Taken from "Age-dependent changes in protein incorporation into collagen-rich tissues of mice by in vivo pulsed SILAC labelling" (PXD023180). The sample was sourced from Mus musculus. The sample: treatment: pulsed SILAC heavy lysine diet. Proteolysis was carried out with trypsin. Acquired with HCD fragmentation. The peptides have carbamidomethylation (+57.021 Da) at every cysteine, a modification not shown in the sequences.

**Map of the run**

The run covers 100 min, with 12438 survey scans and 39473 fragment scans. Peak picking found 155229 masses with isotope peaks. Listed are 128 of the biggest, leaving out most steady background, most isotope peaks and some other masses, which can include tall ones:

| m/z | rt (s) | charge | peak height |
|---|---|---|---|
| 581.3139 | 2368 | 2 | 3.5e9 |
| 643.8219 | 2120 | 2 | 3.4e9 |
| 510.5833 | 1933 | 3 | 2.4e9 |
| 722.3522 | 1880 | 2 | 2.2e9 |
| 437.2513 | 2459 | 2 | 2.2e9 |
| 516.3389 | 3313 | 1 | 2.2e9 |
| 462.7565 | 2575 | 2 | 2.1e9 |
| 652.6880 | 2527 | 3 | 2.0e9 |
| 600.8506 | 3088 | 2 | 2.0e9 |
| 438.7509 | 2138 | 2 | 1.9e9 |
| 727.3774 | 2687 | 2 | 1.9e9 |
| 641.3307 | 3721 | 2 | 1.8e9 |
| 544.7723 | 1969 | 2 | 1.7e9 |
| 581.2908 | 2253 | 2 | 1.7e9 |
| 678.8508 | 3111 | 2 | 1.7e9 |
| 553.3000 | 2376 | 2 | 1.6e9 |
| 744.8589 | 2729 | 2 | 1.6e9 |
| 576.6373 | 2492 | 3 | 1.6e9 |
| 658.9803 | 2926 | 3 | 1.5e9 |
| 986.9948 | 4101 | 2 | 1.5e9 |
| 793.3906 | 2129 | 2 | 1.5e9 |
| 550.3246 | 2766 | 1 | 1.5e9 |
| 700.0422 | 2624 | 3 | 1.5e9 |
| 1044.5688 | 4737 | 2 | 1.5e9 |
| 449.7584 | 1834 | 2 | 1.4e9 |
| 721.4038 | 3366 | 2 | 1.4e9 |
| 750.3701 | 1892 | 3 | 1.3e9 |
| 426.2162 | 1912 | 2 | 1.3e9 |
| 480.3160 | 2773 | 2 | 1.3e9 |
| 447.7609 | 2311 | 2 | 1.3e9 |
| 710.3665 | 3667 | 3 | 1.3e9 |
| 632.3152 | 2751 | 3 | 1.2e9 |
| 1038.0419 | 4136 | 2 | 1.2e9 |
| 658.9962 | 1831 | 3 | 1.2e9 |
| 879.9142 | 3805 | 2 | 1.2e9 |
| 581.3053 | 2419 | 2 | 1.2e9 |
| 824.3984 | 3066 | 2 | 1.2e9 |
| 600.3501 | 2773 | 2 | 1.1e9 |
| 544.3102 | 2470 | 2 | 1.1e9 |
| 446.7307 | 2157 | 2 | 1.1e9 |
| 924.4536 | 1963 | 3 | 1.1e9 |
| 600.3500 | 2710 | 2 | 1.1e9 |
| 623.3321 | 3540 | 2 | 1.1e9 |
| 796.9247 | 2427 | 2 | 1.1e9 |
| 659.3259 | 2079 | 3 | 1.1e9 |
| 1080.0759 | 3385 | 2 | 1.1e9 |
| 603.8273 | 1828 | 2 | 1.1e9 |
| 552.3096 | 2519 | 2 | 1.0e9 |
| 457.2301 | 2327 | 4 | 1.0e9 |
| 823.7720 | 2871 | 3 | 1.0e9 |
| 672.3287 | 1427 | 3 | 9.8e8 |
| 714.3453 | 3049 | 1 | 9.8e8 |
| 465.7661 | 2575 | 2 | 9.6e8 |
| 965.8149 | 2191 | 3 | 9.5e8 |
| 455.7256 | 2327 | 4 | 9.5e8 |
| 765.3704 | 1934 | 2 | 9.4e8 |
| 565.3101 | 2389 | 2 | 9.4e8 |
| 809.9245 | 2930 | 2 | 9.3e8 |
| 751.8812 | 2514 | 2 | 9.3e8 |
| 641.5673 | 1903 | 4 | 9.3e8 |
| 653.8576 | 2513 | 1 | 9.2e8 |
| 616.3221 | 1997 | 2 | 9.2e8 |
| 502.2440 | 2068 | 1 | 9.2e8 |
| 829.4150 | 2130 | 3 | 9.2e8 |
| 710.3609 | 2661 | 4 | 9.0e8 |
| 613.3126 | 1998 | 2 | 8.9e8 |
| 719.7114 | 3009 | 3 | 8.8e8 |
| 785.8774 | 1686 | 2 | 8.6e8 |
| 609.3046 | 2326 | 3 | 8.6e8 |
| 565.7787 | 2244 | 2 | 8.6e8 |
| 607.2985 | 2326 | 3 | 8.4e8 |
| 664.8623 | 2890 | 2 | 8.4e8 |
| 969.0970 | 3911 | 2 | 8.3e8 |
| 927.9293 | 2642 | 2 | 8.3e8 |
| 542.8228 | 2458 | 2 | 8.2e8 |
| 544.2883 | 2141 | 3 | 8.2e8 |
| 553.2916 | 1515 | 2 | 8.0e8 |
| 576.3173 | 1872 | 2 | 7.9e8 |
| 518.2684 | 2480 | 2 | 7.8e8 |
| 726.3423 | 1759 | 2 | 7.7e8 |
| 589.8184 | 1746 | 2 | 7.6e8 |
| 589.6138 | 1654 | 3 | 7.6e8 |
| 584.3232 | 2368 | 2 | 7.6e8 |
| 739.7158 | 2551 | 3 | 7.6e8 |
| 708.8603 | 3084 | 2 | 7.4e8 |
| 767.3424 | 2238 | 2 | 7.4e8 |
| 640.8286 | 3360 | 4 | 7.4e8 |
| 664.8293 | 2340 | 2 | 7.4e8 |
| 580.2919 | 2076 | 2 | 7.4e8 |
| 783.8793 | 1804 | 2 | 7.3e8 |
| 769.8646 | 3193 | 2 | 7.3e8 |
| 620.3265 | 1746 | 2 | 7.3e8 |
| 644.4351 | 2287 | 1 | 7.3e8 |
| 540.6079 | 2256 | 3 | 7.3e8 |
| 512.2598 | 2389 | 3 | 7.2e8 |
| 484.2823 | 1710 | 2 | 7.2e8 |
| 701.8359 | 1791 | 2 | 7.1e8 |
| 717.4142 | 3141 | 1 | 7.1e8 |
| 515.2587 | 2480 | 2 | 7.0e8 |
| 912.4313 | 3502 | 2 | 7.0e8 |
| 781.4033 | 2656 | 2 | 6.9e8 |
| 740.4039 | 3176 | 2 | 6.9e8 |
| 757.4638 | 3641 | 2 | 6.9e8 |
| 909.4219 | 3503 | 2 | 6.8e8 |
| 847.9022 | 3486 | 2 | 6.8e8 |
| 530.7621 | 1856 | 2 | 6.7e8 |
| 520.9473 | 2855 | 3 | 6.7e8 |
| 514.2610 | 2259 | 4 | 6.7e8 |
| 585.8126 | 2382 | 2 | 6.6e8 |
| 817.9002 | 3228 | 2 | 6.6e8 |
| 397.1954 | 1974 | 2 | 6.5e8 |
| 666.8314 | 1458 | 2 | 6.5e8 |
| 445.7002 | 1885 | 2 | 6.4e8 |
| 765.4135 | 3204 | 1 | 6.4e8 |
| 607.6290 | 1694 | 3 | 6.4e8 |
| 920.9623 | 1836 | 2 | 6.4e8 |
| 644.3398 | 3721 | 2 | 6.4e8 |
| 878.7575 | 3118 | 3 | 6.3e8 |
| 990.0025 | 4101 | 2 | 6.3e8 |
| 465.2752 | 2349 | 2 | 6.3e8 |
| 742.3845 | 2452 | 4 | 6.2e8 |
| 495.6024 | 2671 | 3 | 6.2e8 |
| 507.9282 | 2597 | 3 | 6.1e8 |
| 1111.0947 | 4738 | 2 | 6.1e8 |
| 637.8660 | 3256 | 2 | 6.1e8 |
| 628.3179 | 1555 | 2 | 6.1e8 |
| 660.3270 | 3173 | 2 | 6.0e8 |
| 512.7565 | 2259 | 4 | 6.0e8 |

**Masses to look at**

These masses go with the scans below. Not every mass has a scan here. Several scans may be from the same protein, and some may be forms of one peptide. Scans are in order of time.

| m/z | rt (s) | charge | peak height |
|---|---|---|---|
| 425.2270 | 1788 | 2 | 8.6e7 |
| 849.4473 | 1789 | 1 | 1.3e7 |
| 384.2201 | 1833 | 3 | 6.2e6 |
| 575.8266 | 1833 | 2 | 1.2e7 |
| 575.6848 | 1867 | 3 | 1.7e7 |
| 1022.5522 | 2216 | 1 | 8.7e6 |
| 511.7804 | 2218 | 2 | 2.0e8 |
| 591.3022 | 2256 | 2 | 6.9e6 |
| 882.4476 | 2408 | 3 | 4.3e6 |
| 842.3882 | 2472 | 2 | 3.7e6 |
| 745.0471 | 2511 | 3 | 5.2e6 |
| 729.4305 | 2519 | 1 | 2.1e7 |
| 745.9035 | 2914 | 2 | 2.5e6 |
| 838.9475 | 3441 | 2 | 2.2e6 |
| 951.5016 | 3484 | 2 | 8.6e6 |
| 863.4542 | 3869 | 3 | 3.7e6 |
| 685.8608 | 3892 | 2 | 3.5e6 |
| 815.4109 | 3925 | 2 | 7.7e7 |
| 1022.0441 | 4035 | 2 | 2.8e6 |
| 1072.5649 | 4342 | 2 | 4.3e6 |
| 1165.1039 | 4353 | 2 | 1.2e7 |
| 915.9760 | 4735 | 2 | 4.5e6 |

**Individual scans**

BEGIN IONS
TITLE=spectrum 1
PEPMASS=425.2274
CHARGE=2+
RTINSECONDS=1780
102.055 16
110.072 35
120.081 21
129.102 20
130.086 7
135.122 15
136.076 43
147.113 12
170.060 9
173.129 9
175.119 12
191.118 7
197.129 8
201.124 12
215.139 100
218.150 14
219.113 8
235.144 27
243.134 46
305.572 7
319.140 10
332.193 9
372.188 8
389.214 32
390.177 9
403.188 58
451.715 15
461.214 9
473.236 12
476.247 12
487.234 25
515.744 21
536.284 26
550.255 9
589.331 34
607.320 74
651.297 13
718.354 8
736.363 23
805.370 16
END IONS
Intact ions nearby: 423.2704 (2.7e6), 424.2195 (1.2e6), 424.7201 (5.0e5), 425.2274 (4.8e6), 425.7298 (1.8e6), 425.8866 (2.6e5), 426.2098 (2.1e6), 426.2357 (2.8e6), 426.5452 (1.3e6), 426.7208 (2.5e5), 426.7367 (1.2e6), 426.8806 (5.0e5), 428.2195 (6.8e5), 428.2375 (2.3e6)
Peak annotations:
  147.11 y1
  218.15 y2
  332.19 y3
  389.21 y4
  536.28 y5
  607.32 y6
  736.36 y7
  243.13 b2
  129.10 y1-H2O
  130.09 y1-NH3
  201.12 y2-NH3
  372.19 y4-NH3
  718.35 y7-H2O
  215.14 a2
  191.12 int AF-CO
  219.11 int AF
  319.14 int FGN
  390.18 int AFGN
  102.06 immonium E
  120.08 immonium F
Best hit: LEAFGNAK - firm, 99%

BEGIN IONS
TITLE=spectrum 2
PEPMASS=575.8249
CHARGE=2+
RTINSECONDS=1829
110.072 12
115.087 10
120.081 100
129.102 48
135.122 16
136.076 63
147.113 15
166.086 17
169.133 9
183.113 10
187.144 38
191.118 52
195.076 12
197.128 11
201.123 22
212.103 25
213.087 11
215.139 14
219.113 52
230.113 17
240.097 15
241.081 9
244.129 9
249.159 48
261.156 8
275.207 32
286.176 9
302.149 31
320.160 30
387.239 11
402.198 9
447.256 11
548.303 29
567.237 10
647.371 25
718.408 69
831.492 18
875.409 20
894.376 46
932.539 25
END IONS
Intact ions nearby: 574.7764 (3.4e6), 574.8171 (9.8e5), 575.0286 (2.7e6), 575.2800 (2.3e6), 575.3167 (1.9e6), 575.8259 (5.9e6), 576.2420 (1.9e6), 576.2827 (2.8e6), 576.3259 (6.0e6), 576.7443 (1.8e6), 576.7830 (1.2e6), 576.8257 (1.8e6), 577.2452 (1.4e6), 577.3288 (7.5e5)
Peak annotations:
  147.11 y1
  275.21 y2
  447.26 y4
  548.30 y5
  647.37 y6
  718.41 y7
  831.49 y8
  932.54 y9
  219.11 b2
  320.16 b3
  129.10 y1-H2O
  302.15 b3-H2O
  191.12 a2
  183.11 int VT-H2O
  187.14 int TI-CO
  197.13 int TI-H2O
  201.12 int VT
  215.14 int TI
  244.13 int DK
  286.18 int ATI
  402.20 int TGDK
  120.08 immonium F
Best hit: FATIAVTGDKK - firm, 99%

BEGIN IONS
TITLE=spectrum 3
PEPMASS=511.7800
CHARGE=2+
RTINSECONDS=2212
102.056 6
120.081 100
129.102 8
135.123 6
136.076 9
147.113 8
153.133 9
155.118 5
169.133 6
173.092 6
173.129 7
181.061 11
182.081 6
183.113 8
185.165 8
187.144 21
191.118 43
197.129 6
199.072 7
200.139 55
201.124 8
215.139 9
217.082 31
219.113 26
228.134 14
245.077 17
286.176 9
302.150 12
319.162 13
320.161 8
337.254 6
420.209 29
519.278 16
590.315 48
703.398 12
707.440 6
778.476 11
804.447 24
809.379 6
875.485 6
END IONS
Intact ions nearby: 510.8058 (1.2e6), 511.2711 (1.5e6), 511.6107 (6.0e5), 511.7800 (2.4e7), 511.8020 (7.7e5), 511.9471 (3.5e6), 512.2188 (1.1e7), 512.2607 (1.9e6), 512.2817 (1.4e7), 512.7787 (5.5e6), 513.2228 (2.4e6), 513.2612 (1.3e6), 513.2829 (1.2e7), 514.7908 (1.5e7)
Compared with scan 2, the neutral mass is about 128.09 Da lighter. The peaks in common include scan 2's b2, b3 and y1. Moved by the same mass: scan 2's y4 to 319.16 (y3 here), y5 to 420.21 (y4 here), y6 to 519.28 (y5 here), y7 to 590.32 (y6 here), y8 to 703.40 (y7 here).
Peak annotations:
  147.11 y1
  319.16 y3
  420.21 y4
  519.28 y5
  590.32 y6
  703.40 y7
  804.45 y8
  875.49 y9
  219.11 b2
  320.16 b3
  129.10 y1-H2O
  302.15 b3-H2O
  191.12 a2
  173.09 int AT
  173.13 int VT-CO
  183.11 int VT-H2O
  187.14 int TI-CO
  197.13 int TI-H2O
  201.12 int VT
  215.14 int TI
  286.18 int ATI
  120.08 immonium F
Best hit: FATIAVTGDK - firm, 99%

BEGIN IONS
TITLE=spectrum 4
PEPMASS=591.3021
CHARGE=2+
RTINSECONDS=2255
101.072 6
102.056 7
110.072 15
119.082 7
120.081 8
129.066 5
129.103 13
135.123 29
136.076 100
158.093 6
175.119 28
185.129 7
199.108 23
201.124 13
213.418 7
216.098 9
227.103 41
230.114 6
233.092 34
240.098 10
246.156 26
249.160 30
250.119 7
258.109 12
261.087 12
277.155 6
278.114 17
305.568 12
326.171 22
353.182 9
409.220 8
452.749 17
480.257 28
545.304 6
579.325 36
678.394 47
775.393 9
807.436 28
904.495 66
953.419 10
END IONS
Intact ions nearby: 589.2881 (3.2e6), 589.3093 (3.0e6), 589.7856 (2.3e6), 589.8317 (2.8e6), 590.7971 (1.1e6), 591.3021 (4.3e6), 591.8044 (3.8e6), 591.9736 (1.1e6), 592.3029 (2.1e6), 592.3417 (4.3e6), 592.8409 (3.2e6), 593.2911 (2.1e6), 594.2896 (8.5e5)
Peak annotations:
  175.12 y1
  409.22 y3
  480.26 y4
  579.33 y5
  678.39 y6
  807.44 y7
  904.50 y8
  452.75 y8^2
  278.11 b2
  158.09 y1-NH3
  261.09 b2-NH3
  250.12 a2
  199.11 int PE-CO
  227.10 int PE
  326.17 int PEV
  102.06 immonium E
  136.08 immonium Y
Best hit: YNPEVVAAYR - firm, 99%

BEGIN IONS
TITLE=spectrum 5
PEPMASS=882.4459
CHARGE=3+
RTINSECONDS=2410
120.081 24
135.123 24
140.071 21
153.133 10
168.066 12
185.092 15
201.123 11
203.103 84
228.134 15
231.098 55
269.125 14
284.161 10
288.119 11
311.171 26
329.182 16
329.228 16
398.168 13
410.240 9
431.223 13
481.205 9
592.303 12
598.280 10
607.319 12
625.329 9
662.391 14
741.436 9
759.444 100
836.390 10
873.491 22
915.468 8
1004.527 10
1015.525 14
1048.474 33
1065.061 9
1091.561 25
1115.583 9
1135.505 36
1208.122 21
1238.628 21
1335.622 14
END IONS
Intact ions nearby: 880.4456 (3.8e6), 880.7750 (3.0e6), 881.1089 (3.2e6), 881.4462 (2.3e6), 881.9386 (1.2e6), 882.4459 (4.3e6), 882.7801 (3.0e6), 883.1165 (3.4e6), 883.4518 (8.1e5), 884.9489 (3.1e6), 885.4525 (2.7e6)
Peak annotations:
  153.13 y1
  431.22 y3
  662.39 y5
  759.44 y6
  873.49 y7
  1004.53 y8
  1091.56 y9
  1238.63 y10
  915.47 y15^2
  1015.53 y17^2
  1065.06 y18^2
  1115.58 y19^2
  1208.12 y22^2
  231.10 b2
  288.12 b3
  135.12 y1-H2O
  741.44 y6-H2O
  398.17 b5-H2O
  598.28 b7-H2O
  203.10 a2
  201.12 int TV
  228.13 int QV
  329.18 int GATV
  329.23 int PPK(+6)
  607.32 int PPK(+6)YD
  120.08 immonium F
Best hit: TEGGATVTVK(+6)DDQVFSMNPPK(+6)YDK(+6) - firm, 99%

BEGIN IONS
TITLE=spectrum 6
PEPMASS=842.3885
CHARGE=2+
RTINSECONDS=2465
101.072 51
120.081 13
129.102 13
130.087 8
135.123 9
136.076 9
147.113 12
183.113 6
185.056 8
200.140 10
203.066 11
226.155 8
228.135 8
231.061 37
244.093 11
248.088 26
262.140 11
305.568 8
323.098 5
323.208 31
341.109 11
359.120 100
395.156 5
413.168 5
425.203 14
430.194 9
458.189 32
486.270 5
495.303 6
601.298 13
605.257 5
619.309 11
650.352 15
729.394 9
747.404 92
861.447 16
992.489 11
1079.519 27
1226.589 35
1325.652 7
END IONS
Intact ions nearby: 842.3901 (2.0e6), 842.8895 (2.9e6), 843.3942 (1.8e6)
Peak annotations:
  147.11 y1
  262.14 y2
  425.20 y3
  650.35 y5
  747.40 y6
  861.45 y7
  992.49 y8
  1079.52 y9
  1226.59 y10
  1325.65 y11
  231.06 b2
  359.12 b3
  458.19 b4
  605.26 b5
  129.10 y1-H2O
  130.09 y1-NH3
  729.39 y6-H2O
  341.11 b3-H2O
  203.07 a2
  430.19 a4
  200.14 int QV-CO
  226.16 int PK
  228.14 int QV
  244.09 int DQ
  323.21 int PPK
  486.27 int PPKY
  601.30 int PPKYD
  101.07 immonium Q
  120.08 immonium F
  136.08 immonium Y
Best hit: DDQVFSMNPPKYDK - firm, 99%

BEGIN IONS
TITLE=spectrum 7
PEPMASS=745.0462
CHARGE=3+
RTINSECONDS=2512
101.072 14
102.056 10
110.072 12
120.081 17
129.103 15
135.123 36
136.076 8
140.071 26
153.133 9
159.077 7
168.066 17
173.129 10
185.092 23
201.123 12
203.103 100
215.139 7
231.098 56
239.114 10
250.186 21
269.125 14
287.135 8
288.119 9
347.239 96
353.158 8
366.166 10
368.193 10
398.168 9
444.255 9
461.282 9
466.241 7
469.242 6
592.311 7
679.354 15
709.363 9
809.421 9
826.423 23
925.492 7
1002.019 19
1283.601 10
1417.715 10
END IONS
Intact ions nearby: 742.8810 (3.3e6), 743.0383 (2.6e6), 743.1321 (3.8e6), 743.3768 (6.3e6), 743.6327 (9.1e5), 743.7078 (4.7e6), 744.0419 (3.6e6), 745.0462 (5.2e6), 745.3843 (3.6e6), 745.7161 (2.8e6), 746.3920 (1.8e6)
Relative to scan 5, the neutral mass is about 412.20 Da lighter. Shared peaks include scan 5's b2, b3 and y1. Moved by the same mass: scan 5's y5 to 250.19 (y2 here), y6 to 347.24 (y3 here), y7 to 461.28 (y4 here), y9 to 679.35 (y6 here), y10 to 826.42 (y7 here).
Peak annotations:
  153.13 y1
  250.19 y2
  347.24 y3
  461.28 y4
  679.35 y6
  826.42 y7
  925.49 y8
  1283.60 y11
  1417.72 y12
  709.36 y12^2
  809.42 y14^2
  1002.02 y19^2
  231.10 b2
  288.12 b3
  135.12 y1-H2O
  444.26 y4-NH3
  398.17 b5-H2O
  203.10 a2
  173.13 int TV-CO
  201.12 int TV
  287.14 int GGAT
  101.07 immonium Q
  102.06 immonium E
  120.08 immonium F
Best hit: TEGGATVTVK(+6)DDQVFSMNPPK(+6) - firm, 99%

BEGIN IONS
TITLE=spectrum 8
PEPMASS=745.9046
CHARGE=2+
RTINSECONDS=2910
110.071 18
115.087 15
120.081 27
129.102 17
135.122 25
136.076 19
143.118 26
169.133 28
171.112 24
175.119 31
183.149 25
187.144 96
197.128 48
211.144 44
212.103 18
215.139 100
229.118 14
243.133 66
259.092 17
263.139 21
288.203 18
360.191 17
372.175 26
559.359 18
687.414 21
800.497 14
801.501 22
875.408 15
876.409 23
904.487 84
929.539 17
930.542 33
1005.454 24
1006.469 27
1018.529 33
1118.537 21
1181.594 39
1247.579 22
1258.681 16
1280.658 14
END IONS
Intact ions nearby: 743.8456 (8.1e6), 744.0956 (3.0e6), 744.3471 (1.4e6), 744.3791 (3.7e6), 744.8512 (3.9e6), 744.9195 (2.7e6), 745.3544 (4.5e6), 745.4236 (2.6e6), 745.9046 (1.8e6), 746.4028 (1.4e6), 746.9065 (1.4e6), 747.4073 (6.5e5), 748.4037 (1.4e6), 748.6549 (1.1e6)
Peak annotations:
  175.12 y1
  904.49 y8
  1018.53 y9
  1181.59 y10
  1280.66 y11
  211.14 b2
  183.15 a2
  360.19 int PVY
  136.08 immonium Y
Best hit: LPVYNPEVVAAYR - good, 90%

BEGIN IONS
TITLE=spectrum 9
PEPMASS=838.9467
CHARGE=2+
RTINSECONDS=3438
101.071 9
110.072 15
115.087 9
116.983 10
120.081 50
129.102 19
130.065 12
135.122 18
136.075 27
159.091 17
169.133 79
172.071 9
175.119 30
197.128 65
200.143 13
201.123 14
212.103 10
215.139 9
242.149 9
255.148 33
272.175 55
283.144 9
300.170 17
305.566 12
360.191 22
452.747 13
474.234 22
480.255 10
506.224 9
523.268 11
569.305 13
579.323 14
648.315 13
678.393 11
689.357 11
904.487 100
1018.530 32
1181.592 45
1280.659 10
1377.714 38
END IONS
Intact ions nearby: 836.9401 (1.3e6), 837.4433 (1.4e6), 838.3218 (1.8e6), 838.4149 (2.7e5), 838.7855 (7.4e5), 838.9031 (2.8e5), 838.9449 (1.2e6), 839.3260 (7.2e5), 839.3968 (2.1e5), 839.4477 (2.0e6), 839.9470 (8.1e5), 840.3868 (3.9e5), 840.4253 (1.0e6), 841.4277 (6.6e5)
Against scan 8, the neutral mass is about 186.08 Da heavier. Recurring here: scan 8's y1, y8, y9, y10 and y11.
Peak annotations:
  175.12 y1
  480.26 y4
  579.32 y5
  678.39 y6
  904.49 y8
  452.75 y8^2
  1018.53 y9
  1181.59 y10
  1280.66 y11
  1377.71 y12
  689.36 y12^2
  300.17 b2
  272.18 a2
  169.13 int PV-CO
  197.13 int PV
  212.10 int NP
  242.15 int VAA
  360.19 int PVY
  474.23 int PVYN
  136.08 immonium Y
  159.09 immonium W
Best hit: WLPVYNPEVVAAYR - firm, 99%

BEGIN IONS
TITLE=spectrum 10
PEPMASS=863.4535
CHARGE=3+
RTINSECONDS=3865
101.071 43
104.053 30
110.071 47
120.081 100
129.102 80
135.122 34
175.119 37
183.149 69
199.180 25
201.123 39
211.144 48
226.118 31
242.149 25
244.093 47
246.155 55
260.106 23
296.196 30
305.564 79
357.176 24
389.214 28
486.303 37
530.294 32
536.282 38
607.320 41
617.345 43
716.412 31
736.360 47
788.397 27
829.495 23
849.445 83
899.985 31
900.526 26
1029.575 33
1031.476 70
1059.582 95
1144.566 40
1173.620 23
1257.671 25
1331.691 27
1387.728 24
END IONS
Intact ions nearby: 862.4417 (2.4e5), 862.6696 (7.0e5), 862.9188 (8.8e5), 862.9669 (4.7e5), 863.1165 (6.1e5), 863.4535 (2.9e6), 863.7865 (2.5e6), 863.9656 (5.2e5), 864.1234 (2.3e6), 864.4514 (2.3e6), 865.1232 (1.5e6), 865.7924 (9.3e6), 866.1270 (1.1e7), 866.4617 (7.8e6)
Relative to scan 1, this peptide measures about 1738.90 Da heavier. Recurring here: that scan's y4, y5, y6 and y7.
Peak annotations:
  389.21 y4
  536.28 y5
  607.32 y6
  736.36 y7
  849.45 y8
  1059.58 y10
  530.29 y10^2
  1173.62 y11
  1331.69 y13
  788.40 b7
  1031.48 b9
  1144.57 b10
  129.10 y1-H2O
  201.12 y2-NH3
  183.15 int PL-CO
  211.14 int PL
  242.15 int QI
  244.09 int DQ
  260.11 int MQ
  357.18 int DQI
  101.07 immonium Q
  104.05 immonium M
  120.08 immonium F
Best hit: KMQGTLEDQIISANPLLEAFGNAK - good, 90%

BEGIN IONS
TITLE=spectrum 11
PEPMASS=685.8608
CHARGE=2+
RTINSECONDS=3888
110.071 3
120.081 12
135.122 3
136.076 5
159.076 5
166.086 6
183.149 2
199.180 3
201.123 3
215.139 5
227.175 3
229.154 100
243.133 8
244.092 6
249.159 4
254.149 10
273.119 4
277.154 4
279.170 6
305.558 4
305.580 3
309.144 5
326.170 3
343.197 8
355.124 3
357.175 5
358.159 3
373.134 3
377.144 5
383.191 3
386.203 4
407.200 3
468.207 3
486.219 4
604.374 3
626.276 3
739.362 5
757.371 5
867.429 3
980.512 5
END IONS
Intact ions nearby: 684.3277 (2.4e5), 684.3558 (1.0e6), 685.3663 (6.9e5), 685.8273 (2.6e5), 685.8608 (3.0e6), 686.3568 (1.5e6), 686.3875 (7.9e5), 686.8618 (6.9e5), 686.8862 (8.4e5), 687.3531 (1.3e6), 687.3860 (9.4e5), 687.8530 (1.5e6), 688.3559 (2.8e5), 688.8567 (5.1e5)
Peak annotations:
  229.15 y2
  343.20 y3
  159.08 b2
  757.37 b7
  326.17 y3-NH3
  254.15 b3-H2O
  383.19 b4-H2O
  626.28 b6-H2O
  739.36 b7-H2O
  199.18 int II-CO
  201.12 int IS
  215.14 int TL
  227.18 int II
  243.13 int LE
  244.09 int DQ
  273.12 int SAN
  355.12 int EDQ-H2O
  357.18 int DQI
  358.16 int LED
  373.13 int EDQ
  386.20 int ISAN
  486.22 int LEDQ
Best hit: GTLEDQIISANPL - fair, 80%

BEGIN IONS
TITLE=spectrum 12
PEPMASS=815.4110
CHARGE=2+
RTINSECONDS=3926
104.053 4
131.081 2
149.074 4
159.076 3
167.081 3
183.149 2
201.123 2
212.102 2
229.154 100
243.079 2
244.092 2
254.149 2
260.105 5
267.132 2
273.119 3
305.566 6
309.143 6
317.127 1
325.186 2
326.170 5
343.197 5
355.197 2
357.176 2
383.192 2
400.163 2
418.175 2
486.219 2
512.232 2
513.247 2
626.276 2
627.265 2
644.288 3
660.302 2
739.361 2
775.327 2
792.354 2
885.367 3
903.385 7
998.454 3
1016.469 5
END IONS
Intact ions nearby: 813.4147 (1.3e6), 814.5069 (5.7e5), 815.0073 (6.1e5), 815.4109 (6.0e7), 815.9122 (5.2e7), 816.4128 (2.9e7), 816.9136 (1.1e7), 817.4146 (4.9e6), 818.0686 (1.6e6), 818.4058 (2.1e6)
Peak annotations:
  229.15 y2
  343.20 y3
  260.11 b2
  317.13 b3
  418.18 b4
  660.30 b6
  775.33 b7
  903.39 b8
  1016.47 b9
  325.19 y3-H2O
  326.17 y3-NH3
  243.08 b2-NH3
  400.16 b4-H2O
  513.25 b5-H2O
  885.37 b8-H2O
  998.45 b9-H2O
  131.08 int GT-CO
  159.08 int GT
  201.12 int IS
  212.10 int NP
  244.09 int DQ
  273.12 int SAN
  357.18 int DQI
  486.22 int LEDQ
  104.05 immonium M
Best hit: MQGTLEDQIISANPL - firm, 99%

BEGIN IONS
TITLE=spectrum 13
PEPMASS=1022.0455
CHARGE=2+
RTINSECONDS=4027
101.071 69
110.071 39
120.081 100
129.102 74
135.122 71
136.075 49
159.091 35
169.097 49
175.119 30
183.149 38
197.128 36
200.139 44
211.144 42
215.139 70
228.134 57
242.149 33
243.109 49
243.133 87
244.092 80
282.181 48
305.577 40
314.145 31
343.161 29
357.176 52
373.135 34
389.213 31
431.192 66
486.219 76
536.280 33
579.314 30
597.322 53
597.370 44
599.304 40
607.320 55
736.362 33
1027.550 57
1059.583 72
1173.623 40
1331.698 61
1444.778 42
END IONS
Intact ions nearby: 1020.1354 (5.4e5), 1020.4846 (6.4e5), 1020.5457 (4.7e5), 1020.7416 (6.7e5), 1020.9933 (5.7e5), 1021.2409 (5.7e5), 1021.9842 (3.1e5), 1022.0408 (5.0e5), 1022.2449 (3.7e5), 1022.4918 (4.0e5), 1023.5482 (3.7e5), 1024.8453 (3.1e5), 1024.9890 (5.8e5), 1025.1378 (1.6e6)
Against scan 10, this peptide measures about 545.26 Da lighter. The peaks in common include scan 10's y4, y5, y6, y7, y10, y11 and y13. Shifted by that mass: that scan's b7 to 243.13 (b2 here), b9 to 486.22 (b4 here), b10 to 599.30 (b5 here).
Peak annotations:
  389.21 y4
  536.28 y5
  607.32 y6
  736.36 y7
  1059.58 y10
  1173.62 y11
  1331.70 y13
  1444.78 y14
  243.13 b2
  486.22 b4
  599.30 b5
  129.10 y1-H2O
  200.14 y2-H2O
  215.14 a2
  243.11 int GNA
  357.18 int DQI
  373.14 int EDQ
  101.07 immonium Q
  120.08 immonium F
Best hit: LEDQIISANPLLEAFGNAK - firm, 99%

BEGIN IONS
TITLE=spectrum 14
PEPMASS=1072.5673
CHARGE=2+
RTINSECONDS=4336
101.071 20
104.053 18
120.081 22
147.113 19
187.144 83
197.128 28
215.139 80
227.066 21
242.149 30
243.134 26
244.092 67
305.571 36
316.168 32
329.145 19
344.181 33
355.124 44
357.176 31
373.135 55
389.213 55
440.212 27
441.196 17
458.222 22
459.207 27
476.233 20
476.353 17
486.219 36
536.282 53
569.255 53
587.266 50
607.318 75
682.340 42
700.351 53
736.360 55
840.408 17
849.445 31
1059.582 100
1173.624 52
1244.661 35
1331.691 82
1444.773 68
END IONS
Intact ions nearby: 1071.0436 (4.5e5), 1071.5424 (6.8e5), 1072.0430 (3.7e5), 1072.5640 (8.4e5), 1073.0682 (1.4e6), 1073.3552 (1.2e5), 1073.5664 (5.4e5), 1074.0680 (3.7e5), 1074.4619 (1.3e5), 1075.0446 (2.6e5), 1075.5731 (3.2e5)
Against scan 13, this peptide measures about 101.04 Da heavier. Shared peaks include scan 13's y4, y5, y6, y7, y10, y11, y13 and y14. Shifted by that mass: that scan's b2 to 344.18 (b3 here), b4 to 587.27 (b5 here), b5 to 700.35 (b6 here).
Peak annotations:
  147.11 y1
  389.21 y4
  536.28 y5
  607.32 y6
  736.36 y7
  849.45 y8
  1059.58 y10
  1173.62 y11
  1244.66 y12
  1331.69 y13
  1444.77 y14
  215.14 b2
  344.18 b3
  459.21 b4
  587.27 b5
  700.35 b6
  197.13 b2-H2O
  441.20 b4-H2O
  569.26 b5-H2O
  682.34 b6-H2O
  187.14 a2
  242.15 int QI
  243.13 int LE
  244.09 int DQ
  355.12 int EDQ-H2O
  357.18 int DQI
  373.14 int EDQ
  486.22 int LEDQ
  101.07 immonium Q
  120.08 immonium F
Best hit: TLEDQIISANPLLEAFGNAK - firm, 99%

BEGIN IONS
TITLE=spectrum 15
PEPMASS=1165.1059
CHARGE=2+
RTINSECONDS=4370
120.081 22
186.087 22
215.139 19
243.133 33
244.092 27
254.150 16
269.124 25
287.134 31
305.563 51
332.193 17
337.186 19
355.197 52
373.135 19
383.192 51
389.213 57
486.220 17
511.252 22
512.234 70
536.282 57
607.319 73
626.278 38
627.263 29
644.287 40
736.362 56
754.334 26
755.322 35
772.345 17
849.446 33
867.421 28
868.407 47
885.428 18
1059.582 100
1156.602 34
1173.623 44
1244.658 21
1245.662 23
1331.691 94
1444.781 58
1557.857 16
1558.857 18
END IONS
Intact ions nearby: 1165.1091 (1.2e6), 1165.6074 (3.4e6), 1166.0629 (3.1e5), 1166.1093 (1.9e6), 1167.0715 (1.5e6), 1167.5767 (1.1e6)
Relative to scan 14, this peptide measures about 185.08 Da heavier. Shared peaks include that scan's y6, y7, y8, y10, y11, y12, y13 and y14. Shifted by that mass: scan 14's b4 to 644.29 (b6 here), b5 to 772.35 (b7 here), b6 to 885.43 (b8 here), y1 to 332.19 (y3 here).
Peak annotations:
  332.19 y3
  389.21 y4
  536.28 y5
  607.32 y6
  736.36 y7
  849.45 y8
  1059.58 y10
  1173.62 y11
  1244.66 y12
  1331.69 y13
  1444.78 y14
  1557.86 y15
  186.09 b2
  287.13 b3
  644.29 b6
  772.35 b7
  885.43 b8
  269.12 b3-H2O
  383.19 b4-NH3
  511.25 b5-H2O
  512.23 b5-NH3
  626.28 b6-H2O
  627.26 b6-NH3
  754.33 b7-H2O
  755.32 b7-NH3
  867.42 b8-H2O
  868.41 b8-NH3
  215.14 int TL
  243.13 int LE
  244.09 int DQ
  373.14 int EDQ
  486.22 int LEDQ
  120.08 immonium F
  1245.66 y12 M+1
  1558.86 y15 M+1
Best hit: QGTLEDQIISANPLLEAFGNAK - firm, 99%

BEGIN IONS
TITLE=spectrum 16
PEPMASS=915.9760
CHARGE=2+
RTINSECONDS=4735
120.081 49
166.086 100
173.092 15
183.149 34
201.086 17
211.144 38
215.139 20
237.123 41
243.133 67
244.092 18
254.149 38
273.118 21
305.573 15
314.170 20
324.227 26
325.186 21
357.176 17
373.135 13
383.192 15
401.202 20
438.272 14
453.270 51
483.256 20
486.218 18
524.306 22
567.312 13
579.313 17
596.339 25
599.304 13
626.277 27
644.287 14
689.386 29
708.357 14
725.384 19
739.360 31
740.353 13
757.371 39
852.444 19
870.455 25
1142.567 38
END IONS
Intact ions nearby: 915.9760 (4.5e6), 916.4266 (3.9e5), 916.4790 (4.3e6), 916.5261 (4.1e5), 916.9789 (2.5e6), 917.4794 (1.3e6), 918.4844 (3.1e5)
Peak annotations:
  166.09 y1
  237.12 y2
  689.39 y6
  401.20 b4
  644.29 b6
  757.37 b7
  870.46 b8
  1142.57 b11
  254.15 b3-H2O
  383.19 b4-H2O
  626.28 b6-H2O
  739.36 b7-H2O
  852.44 b8-H2O
  173.09 int EA-CO
  183.15 int PL-CO
  201.09 int EA
  211.14 int PL
  215.14 int TL
  243.13 int LE
  244.09 int DQ
  273.12 int SAN
  314.17 int LEA
  324.23 int PLL
  325.19 int NPL
  357.18 int DQI
  373.14 int EDQ
  438.27 int NPLL
  453.27 int PLLE
  486.22 int LEDQ
  524.31 int PLLEA
  120.08 immonium F
Best hit: GTLEDQIISANPLLEAF - good, 90%

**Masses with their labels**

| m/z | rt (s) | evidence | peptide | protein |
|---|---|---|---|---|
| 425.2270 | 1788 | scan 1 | LEAFGNAK | Myh4 (or a close relative) |
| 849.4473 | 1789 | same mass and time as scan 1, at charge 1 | LEAFGNAK | Myh4 (or a close relative) |
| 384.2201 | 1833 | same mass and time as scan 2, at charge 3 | FATIAVTGDKK | Myh4 (or a close relative) |
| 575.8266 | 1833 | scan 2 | FATIAVTGDKK | Myh4 (or a close relative) |
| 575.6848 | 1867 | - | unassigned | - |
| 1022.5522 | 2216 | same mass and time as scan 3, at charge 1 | FATIAVTGDK | Myh4 (or a close relative) |
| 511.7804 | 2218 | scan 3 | FATIAVTGDK | Myh4 (or a close relative) |
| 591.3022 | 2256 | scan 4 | YNPEVVAAYR | Myh4 (or a close relative) |
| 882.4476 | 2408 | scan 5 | TEGGATVTVK(+6)DDQVFSMNPPK(+6)YDK(+6) | Myh4 |
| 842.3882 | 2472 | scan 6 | DDQVFSMNPPKYDK | Myh4 |
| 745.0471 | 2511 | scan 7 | TEGGATVTVK(+6)DDQVFSMNPPK(+6) | Myh4 |
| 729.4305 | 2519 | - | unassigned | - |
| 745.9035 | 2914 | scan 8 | LPVYNPEVVAAYR | Myh4 (or a close relative) |
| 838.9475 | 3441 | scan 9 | WLPVYNPEVVAAYR | Myh4 (or a close relative) |
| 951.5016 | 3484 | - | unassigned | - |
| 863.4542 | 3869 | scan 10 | KMQGTLEDQIISANPLLEAFGNAK | Myh4 (or a close relative) |
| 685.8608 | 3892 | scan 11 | GTLEDQIISANPL (uncertain) | Myh4 (or a close relative), if the peptide is right |
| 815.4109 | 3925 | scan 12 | MQGTLEDQIISANPL | Myh4 (or a close relative) |
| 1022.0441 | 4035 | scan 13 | LEDQIISANPLLEAFGNAK | Myh4 (or a close relative) |
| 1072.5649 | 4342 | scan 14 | TLEDQIISANPLLEAFGNAK | Myh4 (or a close relative) |
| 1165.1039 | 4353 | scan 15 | QGTLEDQIISANPLLEAFGNAK | Myh4 (or a close relative) |
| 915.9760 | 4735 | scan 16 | GTLEDQIISANPLLEAF | Myh4 (or a close relative) |

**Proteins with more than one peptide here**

- Scans 1, 2, 3, 4, 5, 6, 7, 8, 9, 10, 12, 13, 14, 15 and 16: 15 peptides of Myosin-4 (Myh4, Q5SX39). These scans cover residues 64-87, 131-144, 196-206 and 214-237 of its 1939 residues. 12 of the peptides could also come from a close relative. Scan 11 may belong here too.